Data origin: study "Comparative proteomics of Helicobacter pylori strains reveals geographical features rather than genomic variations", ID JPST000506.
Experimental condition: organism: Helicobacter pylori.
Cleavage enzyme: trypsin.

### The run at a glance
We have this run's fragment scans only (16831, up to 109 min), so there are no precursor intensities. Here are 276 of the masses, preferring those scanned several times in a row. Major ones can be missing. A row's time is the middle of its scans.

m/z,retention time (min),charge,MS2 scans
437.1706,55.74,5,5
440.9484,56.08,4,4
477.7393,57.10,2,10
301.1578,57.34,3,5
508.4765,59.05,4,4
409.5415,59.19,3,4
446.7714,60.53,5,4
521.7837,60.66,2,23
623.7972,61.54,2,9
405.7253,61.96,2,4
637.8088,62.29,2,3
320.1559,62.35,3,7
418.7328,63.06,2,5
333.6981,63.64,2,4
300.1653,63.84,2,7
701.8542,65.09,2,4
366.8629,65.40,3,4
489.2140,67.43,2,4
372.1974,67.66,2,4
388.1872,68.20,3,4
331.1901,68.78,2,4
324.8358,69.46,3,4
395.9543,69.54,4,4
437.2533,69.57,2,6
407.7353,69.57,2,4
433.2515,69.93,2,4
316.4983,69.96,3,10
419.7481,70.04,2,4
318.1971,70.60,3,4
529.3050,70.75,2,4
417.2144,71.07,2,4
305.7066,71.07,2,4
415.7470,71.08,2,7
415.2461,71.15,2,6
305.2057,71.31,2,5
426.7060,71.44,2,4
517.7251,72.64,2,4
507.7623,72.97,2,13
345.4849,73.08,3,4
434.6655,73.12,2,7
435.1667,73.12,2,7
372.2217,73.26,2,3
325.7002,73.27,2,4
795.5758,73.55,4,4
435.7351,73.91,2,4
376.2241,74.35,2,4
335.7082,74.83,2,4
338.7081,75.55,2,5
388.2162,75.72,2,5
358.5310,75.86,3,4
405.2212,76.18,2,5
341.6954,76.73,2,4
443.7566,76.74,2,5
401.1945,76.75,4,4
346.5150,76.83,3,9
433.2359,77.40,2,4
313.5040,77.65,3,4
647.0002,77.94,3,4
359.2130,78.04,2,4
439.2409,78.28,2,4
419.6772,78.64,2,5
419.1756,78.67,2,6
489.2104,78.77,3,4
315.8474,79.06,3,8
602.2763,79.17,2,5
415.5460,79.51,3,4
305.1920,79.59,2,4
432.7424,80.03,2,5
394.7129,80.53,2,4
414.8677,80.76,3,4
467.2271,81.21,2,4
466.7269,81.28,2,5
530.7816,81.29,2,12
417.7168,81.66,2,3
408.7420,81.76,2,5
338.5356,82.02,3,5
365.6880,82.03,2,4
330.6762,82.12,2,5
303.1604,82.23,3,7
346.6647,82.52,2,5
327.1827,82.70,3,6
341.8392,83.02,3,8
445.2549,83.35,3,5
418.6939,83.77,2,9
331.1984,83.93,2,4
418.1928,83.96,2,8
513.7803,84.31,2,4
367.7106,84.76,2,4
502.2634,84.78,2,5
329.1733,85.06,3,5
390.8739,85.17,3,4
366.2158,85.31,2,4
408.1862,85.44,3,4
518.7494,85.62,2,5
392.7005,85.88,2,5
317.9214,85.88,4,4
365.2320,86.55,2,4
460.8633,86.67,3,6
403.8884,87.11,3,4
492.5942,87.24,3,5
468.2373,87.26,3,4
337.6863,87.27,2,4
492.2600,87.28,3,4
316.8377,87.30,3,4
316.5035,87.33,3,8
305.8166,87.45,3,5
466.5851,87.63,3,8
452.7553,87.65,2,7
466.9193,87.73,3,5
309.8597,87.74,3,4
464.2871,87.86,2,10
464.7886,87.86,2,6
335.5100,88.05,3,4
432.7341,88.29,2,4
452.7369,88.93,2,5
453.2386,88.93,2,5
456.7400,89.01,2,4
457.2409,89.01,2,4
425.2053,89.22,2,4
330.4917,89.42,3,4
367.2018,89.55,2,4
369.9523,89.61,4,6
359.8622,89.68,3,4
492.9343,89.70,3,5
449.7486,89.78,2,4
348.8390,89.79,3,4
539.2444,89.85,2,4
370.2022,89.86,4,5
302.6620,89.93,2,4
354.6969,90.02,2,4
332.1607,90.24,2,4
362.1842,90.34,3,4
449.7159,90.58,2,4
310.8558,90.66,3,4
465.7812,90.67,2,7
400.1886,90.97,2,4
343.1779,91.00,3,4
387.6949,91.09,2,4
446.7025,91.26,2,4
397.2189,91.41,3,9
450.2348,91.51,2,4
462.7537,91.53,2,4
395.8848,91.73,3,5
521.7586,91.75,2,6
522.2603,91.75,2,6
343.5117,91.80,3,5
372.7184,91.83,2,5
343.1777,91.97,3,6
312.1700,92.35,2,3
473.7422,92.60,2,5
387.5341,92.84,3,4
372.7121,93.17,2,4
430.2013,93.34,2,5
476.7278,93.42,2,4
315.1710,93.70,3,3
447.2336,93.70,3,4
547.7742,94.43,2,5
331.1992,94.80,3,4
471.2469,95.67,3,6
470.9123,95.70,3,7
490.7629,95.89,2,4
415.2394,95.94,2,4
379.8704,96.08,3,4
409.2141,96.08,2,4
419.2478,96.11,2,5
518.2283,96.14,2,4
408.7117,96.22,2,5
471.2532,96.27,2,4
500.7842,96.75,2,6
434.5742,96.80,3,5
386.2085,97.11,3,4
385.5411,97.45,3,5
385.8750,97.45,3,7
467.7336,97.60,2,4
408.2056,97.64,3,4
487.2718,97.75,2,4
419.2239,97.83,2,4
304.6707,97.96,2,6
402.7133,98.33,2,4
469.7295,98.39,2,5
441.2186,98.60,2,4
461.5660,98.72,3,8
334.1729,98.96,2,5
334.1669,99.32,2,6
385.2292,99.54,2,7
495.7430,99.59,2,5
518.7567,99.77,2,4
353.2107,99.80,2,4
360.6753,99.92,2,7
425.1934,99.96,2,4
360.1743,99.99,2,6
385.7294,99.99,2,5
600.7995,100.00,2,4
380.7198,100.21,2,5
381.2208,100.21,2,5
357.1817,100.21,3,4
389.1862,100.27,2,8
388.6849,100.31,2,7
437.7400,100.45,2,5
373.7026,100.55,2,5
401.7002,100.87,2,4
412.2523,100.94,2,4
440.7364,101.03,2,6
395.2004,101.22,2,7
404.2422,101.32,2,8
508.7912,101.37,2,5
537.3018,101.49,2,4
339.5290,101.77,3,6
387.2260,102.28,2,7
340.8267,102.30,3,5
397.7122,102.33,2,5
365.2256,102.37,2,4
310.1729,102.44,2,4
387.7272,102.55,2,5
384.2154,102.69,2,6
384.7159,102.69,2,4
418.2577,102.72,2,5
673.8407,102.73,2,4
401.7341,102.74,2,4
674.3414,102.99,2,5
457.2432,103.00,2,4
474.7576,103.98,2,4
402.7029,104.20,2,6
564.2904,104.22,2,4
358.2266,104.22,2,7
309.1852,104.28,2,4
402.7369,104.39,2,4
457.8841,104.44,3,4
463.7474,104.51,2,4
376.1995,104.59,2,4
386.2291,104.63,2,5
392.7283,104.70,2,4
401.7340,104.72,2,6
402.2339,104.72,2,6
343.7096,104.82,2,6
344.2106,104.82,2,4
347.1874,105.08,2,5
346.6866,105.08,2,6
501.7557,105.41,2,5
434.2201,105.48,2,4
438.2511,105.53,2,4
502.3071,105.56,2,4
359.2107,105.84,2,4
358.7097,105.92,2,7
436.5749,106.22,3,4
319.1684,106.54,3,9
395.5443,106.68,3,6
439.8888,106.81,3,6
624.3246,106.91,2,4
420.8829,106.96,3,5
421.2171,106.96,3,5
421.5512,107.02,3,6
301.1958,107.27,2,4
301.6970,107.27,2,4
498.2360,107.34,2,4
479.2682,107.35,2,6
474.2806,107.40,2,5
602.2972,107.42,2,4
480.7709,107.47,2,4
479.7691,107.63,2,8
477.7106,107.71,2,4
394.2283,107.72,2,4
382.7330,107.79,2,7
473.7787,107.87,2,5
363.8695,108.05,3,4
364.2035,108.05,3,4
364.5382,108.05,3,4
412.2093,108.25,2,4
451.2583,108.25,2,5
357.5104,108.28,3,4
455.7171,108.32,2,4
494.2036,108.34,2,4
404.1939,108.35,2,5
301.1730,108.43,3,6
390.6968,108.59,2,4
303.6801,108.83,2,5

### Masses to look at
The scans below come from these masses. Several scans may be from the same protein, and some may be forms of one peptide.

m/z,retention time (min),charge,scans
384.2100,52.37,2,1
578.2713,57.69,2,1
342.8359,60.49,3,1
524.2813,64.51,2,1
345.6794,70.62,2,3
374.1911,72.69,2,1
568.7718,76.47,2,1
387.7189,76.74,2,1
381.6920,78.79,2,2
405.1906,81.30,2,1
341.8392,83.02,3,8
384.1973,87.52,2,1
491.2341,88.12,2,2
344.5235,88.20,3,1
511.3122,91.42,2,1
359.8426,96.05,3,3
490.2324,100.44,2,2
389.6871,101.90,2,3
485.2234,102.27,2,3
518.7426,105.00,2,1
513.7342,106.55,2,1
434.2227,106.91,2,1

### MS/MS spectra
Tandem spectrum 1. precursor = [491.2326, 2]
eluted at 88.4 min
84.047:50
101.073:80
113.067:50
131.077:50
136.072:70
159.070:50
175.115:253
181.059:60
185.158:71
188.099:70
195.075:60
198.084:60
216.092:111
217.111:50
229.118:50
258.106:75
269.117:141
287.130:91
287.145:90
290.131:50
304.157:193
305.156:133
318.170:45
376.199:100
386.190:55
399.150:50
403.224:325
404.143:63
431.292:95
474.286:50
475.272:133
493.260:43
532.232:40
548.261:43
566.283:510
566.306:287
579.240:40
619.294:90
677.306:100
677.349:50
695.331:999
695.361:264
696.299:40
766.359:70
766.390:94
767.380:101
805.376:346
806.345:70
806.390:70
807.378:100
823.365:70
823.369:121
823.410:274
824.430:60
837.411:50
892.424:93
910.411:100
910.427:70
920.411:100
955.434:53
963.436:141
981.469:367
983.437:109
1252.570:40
Assigned peaks: 175.12 (y1) | 304.16 (y2) | 403.22 (y3) | 566.28 (y4) | 695.33 (y5) | 823.41 (y6) | 910.43 (y7) | 287.13 (b3) | 579.24 (b5) | 677.31 (y5-H2O) | 805.38 (y6-H2O) | 806.35 (y6-NH3) | 892.42 (y7-H2O) | 269.12 (b3-H2O) | 399.15 (b4-NH3) | 136.07 (imm. Y)
Top candidate: ASQEYVER
P(correct): 99%
Protein: Outer inflammatory protein OipA (BB432_02945, A0AAX0RIL0)

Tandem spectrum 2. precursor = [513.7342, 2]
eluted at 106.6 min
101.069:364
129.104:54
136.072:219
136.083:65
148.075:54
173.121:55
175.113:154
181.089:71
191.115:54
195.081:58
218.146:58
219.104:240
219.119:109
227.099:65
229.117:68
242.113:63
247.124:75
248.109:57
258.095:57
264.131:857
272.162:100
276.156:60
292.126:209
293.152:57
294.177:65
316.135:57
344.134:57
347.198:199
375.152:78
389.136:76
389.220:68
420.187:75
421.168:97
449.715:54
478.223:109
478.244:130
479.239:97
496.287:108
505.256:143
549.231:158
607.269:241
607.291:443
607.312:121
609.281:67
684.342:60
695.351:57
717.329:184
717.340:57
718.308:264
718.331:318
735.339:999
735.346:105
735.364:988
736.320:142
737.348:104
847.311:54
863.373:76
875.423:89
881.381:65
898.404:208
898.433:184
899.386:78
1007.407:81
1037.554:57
Assigned peaks: 347.20 (y3) | 478.24 (y4) | 607.29 (y5) | 735.35 (y6) | 898.40 (y7) | 449.72 (y7(2+)) | 292.13 (b2) | 420.19 (b3) | 549.23 (b4) | 717.34 (y6-H2O) | 718.31 (y6-NH3) | 881.38 (y7-NH3) | 264.13 (a2) | 421.17 (internal-YQE)
Top candidate: [Carbamidomethyl]-AYQEMTAR
P(correct): 90%
Protein: OriC activity response regulator (HK440_03015, A0A2T6NZ40)

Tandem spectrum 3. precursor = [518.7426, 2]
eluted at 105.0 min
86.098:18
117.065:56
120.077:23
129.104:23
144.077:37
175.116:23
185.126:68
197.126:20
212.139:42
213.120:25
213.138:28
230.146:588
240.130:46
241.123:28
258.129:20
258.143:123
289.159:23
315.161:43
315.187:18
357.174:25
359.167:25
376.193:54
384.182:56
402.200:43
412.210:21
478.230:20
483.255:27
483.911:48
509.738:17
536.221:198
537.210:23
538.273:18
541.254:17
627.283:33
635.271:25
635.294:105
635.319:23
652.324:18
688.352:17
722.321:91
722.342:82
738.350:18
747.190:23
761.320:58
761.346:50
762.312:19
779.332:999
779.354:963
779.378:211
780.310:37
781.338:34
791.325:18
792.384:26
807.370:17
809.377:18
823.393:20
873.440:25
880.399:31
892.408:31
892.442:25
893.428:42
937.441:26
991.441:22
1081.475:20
Assigned peaks: 175.12 (y1) | 289.16 (y3) | 376.19 (y4) | 536.22 (y5) | 635.29 (y6) | 722.32 (y7) | 779.35 (y8) | 892.44 (y9) | 258.14 (b2) | 315.16 (b3) | 402.20 (b4) | 359.17 (y4-NH3) | 761.35 (y8-H2O) | 762.31 (y8-NH3) | 240.13 (b2-H2O) | 384.18 (b4-H2O) | 483.26 (b5-H2O) | 117.07 (a1) | 230.15 (a2) | 509.74 (prec-H2O(2+)) | 86.10 (imm. L/I)
Top candidate: [Carbamidomethyl]-SLGSVC[Carbamidomethyl]SGGR
P(correct): 80%
Competing matches: another sequence or form (prob. 20%)
Protein: Histidine--tRNA ligase (hisS, P56455), if the peptide is right

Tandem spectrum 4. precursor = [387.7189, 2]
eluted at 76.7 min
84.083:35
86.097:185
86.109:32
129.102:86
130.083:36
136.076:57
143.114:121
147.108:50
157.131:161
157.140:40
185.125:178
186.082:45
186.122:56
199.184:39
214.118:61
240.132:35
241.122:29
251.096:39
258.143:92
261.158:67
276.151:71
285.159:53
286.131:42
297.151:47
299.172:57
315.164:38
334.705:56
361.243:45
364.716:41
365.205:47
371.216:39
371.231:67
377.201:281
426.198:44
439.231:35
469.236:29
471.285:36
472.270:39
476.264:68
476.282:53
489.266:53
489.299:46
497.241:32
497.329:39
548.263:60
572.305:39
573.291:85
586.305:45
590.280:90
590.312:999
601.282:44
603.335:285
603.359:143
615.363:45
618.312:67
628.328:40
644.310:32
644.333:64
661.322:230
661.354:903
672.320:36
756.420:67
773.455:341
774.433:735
Assigned peaks: 276.15 (y2) | 377.20 (y3) | 476.26 (y4) | 590.31 (y5) | 661.35 (y6) | 185.13 (b2) | 299.17 (b3) | 628.33 (b6) | 129.10 (y1-H2O) | 130.08 (y1-NH3) | 258.14 (y2-H2O) | 572.31 (y5-H2O) | 573.29 (y5-NH3) | 644.33 (y6-NH3) | 157.13 (a2) | 774.43 (prec) | 186.12 (internal-NV-CO) | 214.12 (internal-NV) | 315.16 (internal-NVT) | 86.10 (imm. L/I)
Top candidate: LANVTEK
P(correct): 99%
Protein: Type IV secretion system protein CagE (cagE, Q48252)

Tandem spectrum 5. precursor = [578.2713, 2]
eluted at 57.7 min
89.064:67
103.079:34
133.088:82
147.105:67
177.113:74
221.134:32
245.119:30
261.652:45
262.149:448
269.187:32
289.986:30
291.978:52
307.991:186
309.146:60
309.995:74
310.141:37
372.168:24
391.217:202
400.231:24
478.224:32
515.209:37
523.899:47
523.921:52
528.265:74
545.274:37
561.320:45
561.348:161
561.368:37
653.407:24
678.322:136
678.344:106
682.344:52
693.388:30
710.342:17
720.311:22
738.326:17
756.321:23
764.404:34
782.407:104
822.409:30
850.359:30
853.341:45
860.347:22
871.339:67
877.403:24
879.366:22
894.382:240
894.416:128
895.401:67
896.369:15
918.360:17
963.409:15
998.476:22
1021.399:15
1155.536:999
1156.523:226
Assigned peaks: 262.15 (y2) | 478.22 (y4) | 756.32 (y6) | 871.34 (y7) | 400.23 (b3) | 678.32 (b5) | 894.38 (b7) | 853.34 (y7-H2O) | 545.27 (b4-H2O) | 963.41 (b8-H2O) | 1155.54 (prec)
Top candidate: KRDYDTDSR
P(correct): 95%
Protein: NADPH flavin oxidoreductase (frxA, V5SID4)

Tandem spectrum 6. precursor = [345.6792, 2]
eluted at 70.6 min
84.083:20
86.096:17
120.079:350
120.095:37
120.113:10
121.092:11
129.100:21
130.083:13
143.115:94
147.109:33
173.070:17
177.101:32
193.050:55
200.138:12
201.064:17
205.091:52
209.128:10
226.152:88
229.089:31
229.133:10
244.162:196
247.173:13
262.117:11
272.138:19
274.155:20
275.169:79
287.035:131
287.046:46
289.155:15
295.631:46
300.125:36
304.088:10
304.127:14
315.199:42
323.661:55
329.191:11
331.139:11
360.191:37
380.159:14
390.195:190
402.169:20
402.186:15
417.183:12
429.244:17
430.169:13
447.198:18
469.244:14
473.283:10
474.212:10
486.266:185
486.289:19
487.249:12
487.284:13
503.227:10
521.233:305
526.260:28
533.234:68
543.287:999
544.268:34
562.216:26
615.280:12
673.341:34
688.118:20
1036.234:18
Assigned peaks: 244.16 (y2) | 315.20 (y3) | 429.24 (y4) | 486.27 (y5) | 543.29 (y6) | 262.12 (b3) | 447.20 (b5) | 226.15 (y2-H2O) | 469.24 (y5-NH3) | 526.26 (y6-NH3) | 430.17 (b5-NH3) | 177.10 (a2) | 120.08 (imm. F)
Top candidate: FGGNAPK
P(correct): 99%
Protein: a variant or close relative of YbhB/YbcL family Raf kinase inhibitor-like protein (RGC53_07150, A0AAW8XGI3)

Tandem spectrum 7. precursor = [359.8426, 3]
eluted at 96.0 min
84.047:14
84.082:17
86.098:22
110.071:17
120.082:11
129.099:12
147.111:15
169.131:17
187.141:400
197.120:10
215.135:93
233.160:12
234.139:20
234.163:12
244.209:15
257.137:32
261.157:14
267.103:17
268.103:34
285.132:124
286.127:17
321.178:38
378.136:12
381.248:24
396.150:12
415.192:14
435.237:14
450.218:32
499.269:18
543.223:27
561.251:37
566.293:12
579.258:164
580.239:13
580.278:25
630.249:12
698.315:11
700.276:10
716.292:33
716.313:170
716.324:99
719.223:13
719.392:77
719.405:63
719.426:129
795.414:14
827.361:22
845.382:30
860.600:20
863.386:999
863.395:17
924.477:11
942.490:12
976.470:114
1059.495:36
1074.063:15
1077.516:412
Assigned peaks: 147.11 (y1) | 321.18 (y3) | 450.22 (y4) | 579.26 (y5) | 716.32 (y6) | 863.39 (y7) | 976.47 (y8) | 215.14 (b2) | 499.27 (b4) | 561.25 (y5-H2O) | 698.32 (y6-H2O) | 845.38 (y7-H2O) | 187.14 (a2) | 1077.52 (prec) | 257.14 (internal-FH-CO) | 261.16 (internal-IF) | 285.13 (internal-FH) | 396.15 (internal-HEE) | 84.08 (imm. K-NH3) | 86.10 (imm. L/I) | 110.07 (imm. H) | 120.08 (imm. F)
Top candidate: TIFHEESSK
P(correct): 99%
Protein: a variant or close relative of HrgA protein (HGK51_04165, A0ABD7CCY7)

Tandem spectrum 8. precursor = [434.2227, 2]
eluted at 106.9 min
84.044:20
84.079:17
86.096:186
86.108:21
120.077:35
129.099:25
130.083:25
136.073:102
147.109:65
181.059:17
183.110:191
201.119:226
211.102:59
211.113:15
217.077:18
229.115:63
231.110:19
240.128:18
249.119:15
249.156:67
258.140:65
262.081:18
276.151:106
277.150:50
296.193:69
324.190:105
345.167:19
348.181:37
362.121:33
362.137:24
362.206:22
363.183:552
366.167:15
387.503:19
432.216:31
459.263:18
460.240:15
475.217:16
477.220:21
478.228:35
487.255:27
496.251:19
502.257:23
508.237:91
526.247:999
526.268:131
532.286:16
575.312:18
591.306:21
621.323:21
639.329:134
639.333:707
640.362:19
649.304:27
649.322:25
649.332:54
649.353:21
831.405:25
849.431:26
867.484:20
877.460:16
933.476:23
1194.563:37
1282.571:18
Assigned peaks: 147.11 (y1) | 276.15 (y2) | 363.18 (y3) | 526.25 (y4) | 639.33 (y5) | 229.12 (b2) | 129.10 (y1-H2O) | 130.08 (y1-NH3) | 258.14 (y2-H2O) | 345.17 (y3-H2O) | 508.24 (y4-H2O) | 621.32 (y5-H2O) | 211.10 (b2-H2O) | 324.19 (b3-H2O) | 487.26 (b4-H2O) | 201.12 (a2) | 249.16 (internal-IY-CO) | 277.15 (internal-IY) | 84.04 (imm. E-H2O) | 84.08 (imm. K-NH3) | 86.10 (imm. L/I) | 136.07 (imm. Y)
Top candidate: EVIYSEK
P(correct): 99%
Protein: Flagellar motor switch protein FliM (B0X69_04865, A0A2A6SFG7)

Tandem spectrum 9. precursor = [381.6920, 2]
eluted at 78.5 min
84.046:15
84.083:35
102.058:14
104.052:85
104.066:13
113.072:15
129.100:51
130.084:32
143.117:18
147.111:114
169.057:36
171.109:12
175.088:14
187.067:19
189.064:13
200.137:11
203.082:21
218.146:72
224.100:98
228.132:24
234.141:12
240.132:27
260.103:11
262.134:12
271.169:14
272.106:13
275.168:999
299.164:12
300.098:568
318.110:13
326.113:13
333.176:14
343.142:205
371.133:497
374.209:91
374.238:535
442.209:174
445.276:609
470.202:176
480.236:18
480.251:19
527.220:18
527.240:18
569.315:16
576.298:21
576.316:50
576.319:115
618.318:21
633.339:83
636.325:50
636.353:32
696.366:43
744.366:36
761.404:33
Assigned peaks: 147.11 (y1) | 218.15 (y2) | 275.17 (y3) | 374.24 (y4) | 445.28 (y5) | 576.32 (y6) | 633.34 (y7) | 187.07 (b2) | 318.11 (b3) | 130.08 (y1-NH3) | 200.14 (y2-H2O) | 169.06 (b2-H2O) | 300.10 (b3-H2O) | 371.13 (b4-H2O) | 470.20 (b5-H2O) | 527.22 (b6-H2O) | 175.09 (internal-MA-CO) | 203.08 (internal-MA) | 228.13 (internal-AVG) | 260.10 (internal-GMA) | 104.05 (imm. M)
Top candidate: EGMAVGAK
P(correct): 99%
Protein: Large ribosomal subunit protein uL5 (rplE, Q9ZJS4)

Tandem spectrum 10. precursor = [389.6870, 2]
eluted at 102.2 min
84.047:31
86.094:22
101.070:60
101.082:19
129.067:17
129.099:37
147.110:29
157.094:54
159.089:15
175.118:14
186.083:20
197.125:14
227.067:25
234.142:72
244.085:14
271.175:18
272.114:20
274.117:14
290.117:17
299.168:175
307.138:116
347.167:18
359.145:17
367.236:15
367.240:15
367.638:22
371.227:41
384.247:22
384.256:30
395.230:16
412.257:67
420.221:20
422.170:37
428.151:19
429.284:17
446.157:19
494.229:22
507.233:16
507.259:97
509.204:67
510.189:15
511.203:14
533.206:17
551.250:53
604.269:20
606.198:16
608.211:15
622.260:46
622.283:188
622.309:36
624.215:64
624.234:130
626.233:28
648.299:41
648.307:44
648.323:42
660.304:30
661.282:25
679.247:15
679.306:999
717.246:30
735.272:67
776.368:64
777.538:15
Assigned peaks: 234.14 (y2) | 420.22 (y3) | 507.26 (y4) | 622.28 (y5) | 679.31 (y6) | 157.09 (b2) | 604.27 (y5-H2O) | 661.28 (y6-H2O) | 274.12 (internal-SW)
Top candidate: VGDSWSK
P(correct): 99%
Protein: Peptidoglycan deacetylase (pgdA, O25080)

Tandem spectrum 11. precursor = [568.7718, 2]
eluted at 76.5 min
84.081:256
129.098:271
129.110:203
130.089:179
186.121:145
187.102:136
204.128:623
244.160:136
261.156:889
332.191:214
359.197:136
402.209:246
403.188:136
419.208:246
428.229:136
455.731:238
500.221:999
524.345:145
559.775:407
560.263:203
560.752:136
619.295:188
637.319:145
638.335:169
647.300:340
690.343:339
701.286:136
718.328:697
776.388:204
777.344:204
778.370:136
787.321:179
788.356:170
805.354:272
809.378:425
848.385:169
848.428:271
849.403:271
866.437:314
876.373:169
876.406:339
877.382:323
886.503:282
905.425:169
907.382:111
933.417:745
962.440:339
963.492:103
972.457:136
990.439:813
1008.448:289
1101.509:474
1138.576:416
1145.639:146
Assigned peaks: 261.16 (y3) | 332.19 (y4) | 637.32 (y7) | 809.38 (y9) | 500.22 (b6) | 647.30 (b7) | 718.33 (b8) | 805.35 (b9) | 403.19 (b9(2+)) | 876.41 (b10) | 933.42 (b11) | 990.44 (b12) | 130.09 (y1-NH3) | 619.30 (a7) | 905.43 (a11) | 962.44 (a12) | 559.78 (prec-H2O(2+)) | 560.26 (prec-NH3(2+)) | 84.08 (imm. K-NH3)
Top candidate: GGGRGDFASAGGK
P(correct): 99%
Protein: Alanine--tRNA ligase (alaS, P56452)

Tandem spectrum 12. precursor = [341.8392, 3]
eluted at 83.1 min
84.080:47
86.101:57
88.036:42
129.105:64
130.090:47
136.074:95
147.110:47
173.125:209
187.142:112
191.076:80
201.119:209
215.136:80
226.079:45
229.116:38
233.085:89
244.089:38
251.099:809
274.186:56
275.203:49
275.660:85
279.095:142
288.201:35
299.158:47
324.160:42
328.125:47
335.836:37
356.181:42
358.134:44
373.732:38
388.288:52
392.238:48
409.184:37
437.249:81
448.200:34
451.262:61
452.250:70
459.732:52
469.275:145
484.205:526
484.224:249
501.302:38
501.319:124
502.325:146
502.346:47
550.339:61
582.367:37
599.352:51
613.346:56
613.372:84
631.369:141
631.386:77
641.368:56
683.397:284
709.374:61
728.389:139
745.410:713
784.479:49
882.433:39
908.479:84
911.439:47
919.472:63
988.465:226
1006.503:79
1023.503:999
Assigned peaks: 147.11 (y1) | 275.20 (y2) | 388.29 (y3) | 502.33 (y4) | 631.37 (y5) | 745.41 (y6) | 908.48 (y7) | 279.10 (b2) | 613.37 (y5-H2O) | 728.39 (y6-NH3) | 251.10 (a2) | 335.84 (prec-H2O(3+)) | 1023.50 (prec) | 358.13 (internal-NEN) | 84.08 (imm. K-NH3) | 136.07 (imm. Y)
Top candidate: DYNENLKK
P(correct): 99%
Protein: Histidine--tRNA ligase (hisS, P56455)

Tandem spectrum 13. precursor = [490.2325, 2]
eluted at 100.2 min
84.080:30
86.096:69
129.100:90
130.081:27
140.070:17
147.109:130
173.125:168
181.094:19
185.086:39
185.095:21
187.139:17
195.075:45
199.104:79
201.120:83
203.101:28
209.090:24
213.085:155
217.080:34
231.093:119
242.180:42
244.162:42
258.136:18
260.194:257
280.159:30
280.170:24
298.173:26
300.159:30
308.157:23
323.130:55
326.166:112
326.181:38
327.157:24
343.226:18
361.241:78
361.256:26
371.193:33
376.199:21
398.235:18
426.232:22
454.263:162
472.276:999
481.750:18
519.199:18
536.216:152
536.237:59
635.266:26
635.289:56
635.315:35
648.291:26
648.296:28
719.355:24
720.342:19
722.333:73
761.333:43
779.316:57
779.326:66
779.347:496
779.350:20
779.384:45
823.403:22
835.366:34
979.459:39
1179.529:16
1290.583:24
Assigned peaks: 376.20 (y4) | 536.22 (y5) | 635.29 (y6) | 722.33 (y7) | 779.35 (y8) | 201.12 (b2) | 519.20 (y5-NH3) | 761.33 (y8-H2O) | 426.23 (b5-H2O) | 173.13 (a2) | 979.46 (prec) | 86.10 (imm. L/I)
Top candidate: SLGSVC[Carbamidomethyl]SGGR
P(correct): 99%
Protein: Histidine--tRNA ligase (hisS, P56455)

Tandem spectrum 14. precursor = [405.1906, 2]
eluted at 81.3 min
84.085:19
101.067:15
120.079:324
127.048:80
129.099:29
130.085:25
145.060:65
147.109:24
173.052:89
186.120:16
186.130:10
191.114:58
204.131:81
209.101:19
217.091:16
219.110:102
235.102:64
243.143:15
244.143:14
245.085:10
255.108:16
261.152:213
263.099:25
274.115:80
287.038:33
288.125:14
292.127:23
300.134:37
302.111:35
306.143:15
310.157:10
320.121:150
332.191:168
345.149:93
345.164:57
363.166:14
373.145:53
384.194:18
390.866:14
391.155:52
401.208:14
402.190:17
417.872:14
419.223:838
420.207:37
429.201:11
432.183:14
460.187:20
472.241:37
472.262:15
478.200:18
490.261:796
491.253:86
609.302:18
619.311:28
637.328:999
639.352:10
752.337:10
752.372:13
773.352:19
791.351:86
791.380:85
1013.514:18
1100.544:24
Relative to scan 11, the neutral mass is about 327.16 Da lighter. The peaks in common include that scan's y3, y4 and y7. Moved by the same mass: that scan's b9 to 478.20 (b5 here).
Assigned peaks: 204.13 (y2) | 261.15 (y3) | 332.19 (y4) | 419.22 (y5) | 490.26 (y6) | 637.33 (y7) | 752.37 (y8) | 320.12 (b3) | 391.16 (b4) | 478.20 (b5) | 130.09 (y1-NH3) | 243.14 (y3-H2O) | 401.21 (y5-H2O) | 402.19 (y5-NH3) | 619.31 (y7-H2O) | 302.11 (b3-H2O) | 373.15 (b4-H2O) | 460.19 (b5-H2O) | 145.06 (a2) | 292.13 (a3) | 363.17 (a4) | 219.11 (internal-FA) | 263.10 (internal-DF) | 306.14 (internal-FAS) | 120.08 (imm. F)
Top candidate: GDFASAGGK
P(correct): 99%
Protein: Alanine--tRNA ligase (alaS, P56452)

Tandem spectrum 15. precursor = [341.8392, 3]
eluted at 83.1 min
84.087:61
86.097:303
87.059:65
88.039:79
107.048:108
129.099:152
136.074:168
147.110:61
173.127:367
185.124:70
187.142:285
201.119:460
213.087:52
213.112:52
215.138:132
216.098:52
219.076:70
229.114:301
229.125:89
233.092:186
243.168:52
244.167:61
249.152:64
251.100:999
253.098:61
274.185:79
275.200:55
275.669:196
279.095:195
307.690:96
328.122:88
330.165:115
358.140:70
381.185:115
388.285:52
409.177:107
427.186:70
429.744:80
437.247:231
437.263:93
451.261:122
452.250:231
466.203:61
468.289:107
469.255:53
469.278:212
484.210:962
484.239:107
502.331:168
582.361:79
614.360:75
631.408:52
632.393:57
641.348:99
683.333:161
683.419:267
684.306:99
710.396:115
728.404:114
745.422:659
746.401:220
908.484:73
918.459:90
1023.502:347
Same precursor as scan 12 and at about the same time. Recurring here: that scan's b2, y1, y3, y4, y6 and y7.
Assigned peaks: 147.11 (y1) | 388.29 (y3) | 502.33 (y4) | 745.42 (y6) | 908.48 (y7) | 279.10 (b2) | 614.36 (y5-NH3) | 728.40 (y6-NH3) | 88.04 (a1) | 251.10 (a2) | 1023.50 (prec) | 86.10 (imm. L/I) | 136.07 (imm. Y)
Top candidate: DYNENLKK
P(correct): 90%
Protein: Histidine--tRNA ligase (hisS, P56455)

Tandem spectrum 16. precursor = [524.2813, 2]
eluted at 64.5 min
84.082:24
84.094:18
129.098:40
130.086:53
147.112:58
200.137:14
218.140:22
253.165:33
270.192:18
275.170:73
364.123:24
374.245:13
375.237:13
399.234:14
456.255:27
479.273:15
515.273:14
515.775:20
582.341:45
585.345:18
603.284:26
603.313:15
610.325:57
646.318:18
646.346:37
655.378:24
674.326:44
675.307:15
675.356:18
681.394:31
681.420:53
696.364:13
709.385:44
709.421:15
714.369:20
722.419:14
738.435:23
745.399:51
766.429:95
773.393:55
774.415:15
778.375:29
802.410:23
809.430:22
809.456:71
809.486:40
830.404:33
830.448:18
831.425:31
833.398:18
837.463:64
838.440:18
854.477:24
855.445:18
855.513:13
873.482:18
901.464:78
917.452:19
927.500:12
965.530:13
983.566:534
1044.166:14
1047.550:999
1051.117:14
Against scan 9, the neutral mass is about 285.18 Da heavier. Recurring here: that scan's y1, y3 and y4. Shifted by that mass: that scan's b3 to 603.28 (b5 here).
Assigned peaks: 147.11 (y1) | 275.17 (y3) | 374.25 (y4) | 778.38 (y8) | 270.19 (b2) | 399.23 (b3) | 456.26 (b4) | 603.28 (b5) | 674.33 (b6) | 773.39 (b7) | 830.40 (b8) | 901.46 (b9) | 130.09 (y1-NH3) | 200.14 (y2-H2O) | 917.45 (y9-NH3) | 253.17 (b2-NH3) | 610.33 (b6-CH4SO) | 745.40 (a7) | 515.27 (prec-H2O(2+)) | 515.78 (prec-NH3(2+))
Top candidate: IREGM[Oxidation]AVGAK
P(correct): 99%
Protein: Large ribosomal subunit protein uL5 (rplE, Q9ZJS4)

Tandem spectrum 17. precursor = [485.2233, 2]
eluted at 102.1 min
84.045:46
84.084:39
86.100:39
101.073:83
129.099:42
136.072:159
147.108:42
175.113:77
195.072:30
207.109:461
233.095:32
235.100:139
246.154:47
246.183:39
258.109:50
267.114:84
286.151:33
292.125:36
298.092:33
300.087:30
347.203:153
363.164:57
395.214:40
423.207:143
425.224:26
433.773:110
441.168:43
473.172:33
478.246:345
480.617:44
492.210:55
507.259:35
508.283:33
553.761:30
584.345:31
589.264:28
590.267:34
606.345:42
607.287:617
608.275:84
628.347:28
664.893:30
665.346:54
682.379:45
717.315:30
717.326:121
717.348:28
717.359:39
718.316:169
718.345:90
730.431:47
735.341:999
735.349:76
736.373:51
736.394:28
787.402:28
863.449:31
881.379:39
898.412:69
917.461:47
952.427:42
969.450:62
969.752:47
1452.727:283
Against scan 2, the neutral mass is about 57.02 Da lighter. The peaks in common include scan 2's y3, y4, y5, y6 and y7. Shifted by that mass: that scan's b3 to 363.16, b4 to 492.21.
Assigned peaks: 246.15 (y2) | 347.20 (y3) | 478.25 (y4) | 607.29 (y5) | 735.35 (y6) | 898.41 (y7) | 363.16 (b3) | 492.21 (b4) | 590.27 (y5-NH3) | 717.33 (y6-H2O) | 718.32 (y6-NH3) | 881.38 (y7-NH3) | 207.11 (a2) | 969.45 (prec) | 84.05 (imm. E-H2O)
Top candidate: AYQEMTAR
P(correct): 99%
Protein: OriC activity response regulator (HK440_03015, A0A2T6NZ40)

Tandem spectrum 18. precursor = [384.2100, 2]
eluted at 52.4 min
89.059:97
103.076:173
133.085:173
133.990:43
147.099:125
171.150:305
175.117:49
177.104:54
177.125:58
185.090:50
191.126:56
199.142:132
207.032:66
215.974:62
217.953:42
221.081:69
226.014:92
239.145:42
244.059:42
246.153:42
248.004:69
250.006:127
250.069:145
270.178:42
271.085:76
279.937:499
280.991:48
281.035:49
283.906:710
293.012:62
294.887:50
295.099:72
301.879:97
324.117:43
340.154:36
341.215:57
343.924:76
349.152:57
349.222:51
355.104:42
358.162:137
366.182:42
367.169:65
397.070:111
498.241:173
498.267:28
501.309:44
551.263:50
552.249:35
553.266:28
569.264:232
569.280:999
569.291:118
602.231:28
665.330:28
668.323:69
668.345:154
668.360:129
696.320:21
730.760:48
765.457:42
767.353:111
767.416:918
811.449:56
Assigned peaks: 175.12 (y1) | 246.15 (y2) | 498.24 (y4) | 569.28 (y5) | 668.35 (y6) | 199.14 (b2) | 270.18 (b3) | 366.18 (y3-NH3) | 551.26 (y5-H2O) | 552.25 (y5-NH3) | 171.15 (a2)
Top candidate: VVADHAR
P(correct): 98%
Protein: Alanine--tRNA ligase (alaS, P56452)

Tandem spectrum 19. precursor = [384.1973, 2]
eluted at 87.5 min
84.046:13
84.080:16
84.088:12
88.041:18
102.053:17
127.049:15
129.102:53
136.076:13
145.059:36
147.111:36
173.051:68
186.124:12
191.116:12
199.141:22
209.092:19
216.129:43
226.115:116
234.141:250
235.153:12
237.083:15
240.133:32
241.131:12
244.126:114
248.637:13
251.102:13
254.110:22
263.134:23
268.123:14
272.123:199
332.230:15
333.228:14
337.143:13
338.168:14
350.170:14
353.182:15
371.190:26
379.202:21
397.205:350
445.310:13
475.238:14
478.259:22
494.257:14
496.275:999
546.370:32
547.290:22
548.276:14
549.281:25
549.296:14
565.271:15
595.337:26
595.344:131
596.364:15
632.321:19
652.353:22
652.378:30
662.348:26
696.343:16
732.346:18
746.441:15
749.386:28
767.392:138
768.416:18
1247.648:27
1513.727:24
Assigned peaks: 147.11 (y1) | 234.14 (y2) | 397.21 (y3) | 496.28 (y4) | 248.64 (y4(2+)) | 595.34 (y5) | 652.38 (y6) | 173.05 (b2) | 272.12 (b3) | 371.19 (b4) | 129.10 (y1-H2O) | 216.13 (y2-H2O) | 379.20 (y3-H2O) | 478.26 (y4-H2O) | 240.13 (y4-NH3(2+)) | 254.11 (b3-H2O) | 353.18 (b4-H2O) | 88.04 (a1) | 145.06 (a2) | 244.13 (a3) | 767.39 (prec) | 199.14 (internal-VV) | 251.10 (internal-YS) | 350.17 (internal-VYS) | 84.08 (imm. K-NH3) | 136.08 (imm. Y)
Top candidate: DGVVYSK
P(correct): 99%
Protein: a variant or close relative of Type IV secretion system protein CagE (cagE, Q48252)

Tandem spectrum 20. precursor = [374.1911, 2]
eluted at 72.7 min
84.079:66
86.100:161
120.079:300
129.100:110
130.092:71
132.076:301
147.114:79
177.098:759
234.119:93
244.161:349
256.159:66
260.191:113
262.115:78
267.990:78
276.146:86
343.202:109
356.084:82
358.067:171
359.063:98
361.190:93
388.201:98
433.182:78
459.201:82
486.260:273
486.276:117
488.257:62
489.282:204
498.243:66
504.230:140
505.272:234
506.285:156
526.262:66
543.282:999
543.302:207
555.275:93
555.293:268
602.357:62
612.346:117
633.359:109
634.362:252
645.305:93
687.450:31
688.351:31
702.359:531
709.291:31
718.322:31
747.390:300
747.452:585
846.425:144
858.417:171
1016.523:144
Against scan 6, the neutral mass is about 57.02 Da heavier. The peaks in common include scan 6's y2, y5 and y6. Moved by the same mass: scan 6's b5 to 504.23.
Assigned peaks: 147.11 (y1) | 244.16 (y2) | 486.26 (y5) | 543.28 (y6) | 262.12 (b2) | 433.18 (b4) | 504.23 (b5) | 129.10 (y1-H2O) | 526.26 (y6-NH3) | 177.10 (a1) | 234.12 (a2) | 84.08 (imm. K-NH3) | 120.08 (imm. F)
Top candidate: [Carbamidomethyl]-FGGNAPK
P(correct): 55%
Competing matches: another sequence or form (prob. 45%)
Protein: a variant or close relative of YbhB/YbcL family Raf kinase inhibitor-like protein (RGC53_07150, A0AAW8XGI3), if the peptide is right

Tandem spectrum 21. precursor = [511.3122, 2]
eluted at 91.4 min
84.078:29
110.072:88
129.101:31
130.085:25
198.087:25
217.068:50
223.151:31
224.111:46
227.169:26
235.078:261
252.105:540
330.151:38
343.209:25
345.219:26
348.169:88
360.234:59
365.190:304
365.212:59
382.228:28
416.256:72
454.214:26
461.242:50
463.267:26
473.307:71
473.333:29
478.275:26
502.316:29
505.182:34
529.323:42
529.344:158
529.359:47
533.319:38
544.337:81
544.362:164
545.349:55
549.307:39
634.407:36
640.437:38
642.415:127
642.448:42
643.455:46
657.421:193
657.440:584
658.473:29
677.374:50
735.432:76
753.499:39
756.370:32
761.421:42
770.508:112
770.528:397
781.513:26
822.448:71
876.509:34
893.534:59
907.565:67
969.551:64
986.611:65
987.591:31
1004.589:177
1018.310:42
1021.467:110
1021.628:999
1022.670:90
Assigned peaks: 360.23 (y3) | 544.36 (y5) | 657.44 (y6) | 770.53 (y7) | 252.11 (b2) | 365.19 (b3) | 478.28 (b4) | 549.31 (b5) | 129.10 (y1-H2O) | 130.09 (y1-NH3) | 343.21 (y3-NH3) | 753.50 (y7-NH3) | 235.08 (b2-NH3) | 348.17 (b3-NH3) | 461.24 (b4-NH3) | 224.11 (a2) | 502.32 (prec-H2O(2+)) | 1021.63 (prec) | 110.07 (imm. H)
Top candidate: NHIIAIGRK
P(correct): 99%
Protein: YbhB/YbcL family Raf kinase inhibitor-like protein (RGC53_07150, A0AAW8XGI3)

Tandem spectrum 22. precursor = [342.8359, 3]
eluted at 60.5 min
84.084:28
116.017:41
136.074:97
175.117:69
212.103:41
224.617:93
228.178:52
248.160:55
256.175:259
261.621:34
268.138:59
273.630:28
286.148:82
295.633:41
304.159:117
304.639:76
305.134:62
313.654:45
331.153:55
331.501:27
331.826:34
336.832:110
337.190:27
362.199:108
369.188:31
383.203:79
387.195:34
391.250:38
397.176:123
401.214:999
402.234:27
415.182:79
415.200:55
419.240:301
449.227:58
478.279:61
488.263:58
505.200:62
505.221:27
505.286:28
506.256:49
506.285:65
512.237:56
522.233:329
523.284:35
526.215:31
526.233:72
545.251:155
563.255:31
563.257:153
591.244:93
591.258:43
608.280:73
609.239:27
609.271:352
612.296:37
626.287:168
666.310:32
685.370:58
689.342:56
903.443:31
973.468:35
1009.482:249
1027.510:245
Assigned peaks: 175.12 (y1) | 304.16 (y2) | 401.21 (y3) | 612.30 (y5) | 449.23 (y7(2+)) | 286.15 (b2) | 415.20 (b3) | 512.24 (b4) | 626.29 (b5) | 313.65 (b5(2+)) | 383.20 (y3-H2O) | 268.14 (b2-H2O) | 397.18 (b3-H2O) | 608.28 (b5-H2O) | 609.27 (b5-NH3) | 304.64 (b5-H2O(2+)) | 305.13 (b5-NH3(2+)) | 387.20 (a3) | 336.83 (prec-H2O(3+)) | 212.10 (internal-PN)
Top candidate: EREPNPER
P(correct): 99%
Protein: a variant or close relative of Phospho-2-dehydro-3-deoxyheptonate aldolase (DB721_00560, A0A7Z6X8V5)

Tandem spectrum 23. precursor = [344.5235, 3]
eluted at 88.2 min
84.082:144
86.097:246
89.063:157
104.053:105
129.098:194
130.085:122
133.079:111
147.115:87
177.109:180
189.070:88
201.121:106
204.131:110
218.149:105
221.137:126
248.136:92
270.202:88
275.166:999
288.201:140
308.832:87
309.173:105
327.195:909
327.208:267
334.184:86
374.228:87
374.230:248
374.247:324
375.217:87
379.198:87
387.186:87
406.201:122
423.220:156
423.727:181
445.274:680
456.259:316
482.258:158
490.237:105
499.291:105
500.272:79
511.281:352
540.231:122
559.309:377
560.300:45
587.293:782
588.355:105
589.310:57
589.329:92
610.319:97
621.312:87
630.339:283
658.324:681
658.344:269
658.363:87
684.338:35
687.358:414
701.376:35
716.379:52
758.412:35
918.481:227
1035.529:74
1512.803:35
Compared with scan 16, this peptide measures about 16.00 Da lighter. The peaks in common include scan 16's b4, y1 and y3. Shifted by that mass: scan 16's b5 to 587.29, b6 to 658.32.
Assigned peaks: 147.12 (y1) | 218.15 (y2) | 275.17 (y3) | 374.23 (y4) | 445.27 (y5) | 918.48 (y9) | 456.26 (b4) | 587.29 (b5) | 658.32 (b6) | 379.20 (b7(2+)) | 130.09 (y1-NH3) | 201.12 (y2-NH3) | 630.34 (a6) | 84.08 (imm. K-NH3) | 86.10 (imm. L/I) | 104.05 (imm. M)
Top candidate: IREGMAVGAK
P(correct): 99%
Protein: Large ribosomal subunit protein uL5 (rplE, Q9ZJS4)

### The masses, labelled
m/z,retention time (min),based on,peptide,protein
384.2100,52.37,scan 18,VVADHAR,alaS
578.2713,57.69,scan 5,KRDYDTDSR,frxA
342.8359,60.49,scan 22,EREPNPER,a variant or close relative of Phospho-2-dehydro-3-deoxyheptonate aldolase (A0A7Z6X8V5)
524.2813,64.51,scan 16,IREGM[Oxidation]AVGAK,rplE
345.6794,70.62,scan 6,FGGNAPK,a variant or close relative of YbhB/YbcL family Raf kinase inhibitor-like protein (A0AAW8XGI3)
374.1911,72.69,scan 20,[Carbamidomethyl]-FGGNAPK (uncertain),"a variant or close relative of YbhB/YbcL family Raf kinase inhibitor-like protein (A0AAW8XGI3), if the peptide is right"
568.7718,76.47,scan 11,GGGRGDFASAGGK,alaS
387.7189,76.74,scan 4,LANVTEK,cagE
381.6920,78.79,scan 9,EGMAVGAK,rplE
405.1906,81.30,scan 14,GDFASAGGK,alaS
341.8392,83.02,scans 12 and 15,DYNENLKK,hisS
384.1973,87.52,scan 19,DGVVYSK,a variant or close relative of cagE
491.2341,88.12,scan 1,ASQEYVER,Outer inflammatory protein OipA (A0AAX0RIL0)
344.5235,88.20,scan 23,IREGMAVGAK,rplE
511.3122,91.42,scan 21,NHIIAIGRK,YbhB/YbcL family Raf kinase inhibitor-like protein (A0AAW8XGI3)
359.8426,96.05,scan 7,TIFHEESSK,a variant or close relative of HrgA protein (A0ABD7CCY7)
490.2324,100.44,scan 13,SLGSVC[Carbamidomethyl]SGGR,hisS
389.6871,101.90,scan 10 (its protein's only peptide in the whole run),VGDSWSK,pgdA (rests on one peptide)
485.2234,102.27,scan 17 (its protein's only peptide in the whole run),AYQEMTAR,OriC activity response regulator (A0A2T6NZ40) (rests on one peptide)
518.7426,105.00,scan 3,[Carbamidomethyl]-SLGSVC[Carbamidomethyl]SGGR (uncertain),"hisS, if the peptide is right"
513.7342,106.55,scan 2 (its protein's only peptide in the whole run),[Carbamidomethyl]-AYQEMTAR,OriC activity response regulator (A0A2T6NZ40) (rests on one peptide)
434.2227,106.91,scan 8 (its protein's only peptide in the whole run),EVIYSEK,Flagellar motor switch protein FliM (A0A2A6SFG7) (rests on one peptide)

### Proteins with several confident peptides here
- Scans 4 and 19: 2 peptides of Type IV secretion system protein CagE (cagE, Q48252) or of its close relatives.
- Scans 6 and 21: 2 peptides of YbhB/YbcL family Raf kinase inhibitor-like protein (RGC53_07150, A0AAW8XGI3) or of its close relatives. Scan 20 may belong here too.
- Scans 9, 16 and 23: 2 peptides of Large ribosomal subunit protein uL5 (rplE, Q9ZJS4). These scans cover residues 79-88 of its 181 residues.
- Scans 11, 14 and 18: 3 peptides of Alanine--tRNA ligase (alaS, P56452). These scans cover residues 269-275 and 813-825 of its 847 residues.
- Scans 12, 13 and 15: 2 peptides of Histidine--tRNA ligase (hisS, P56455). These scans cover residues 239-246 and 295-304 of its 442 residues. Scan 3 may belong here too.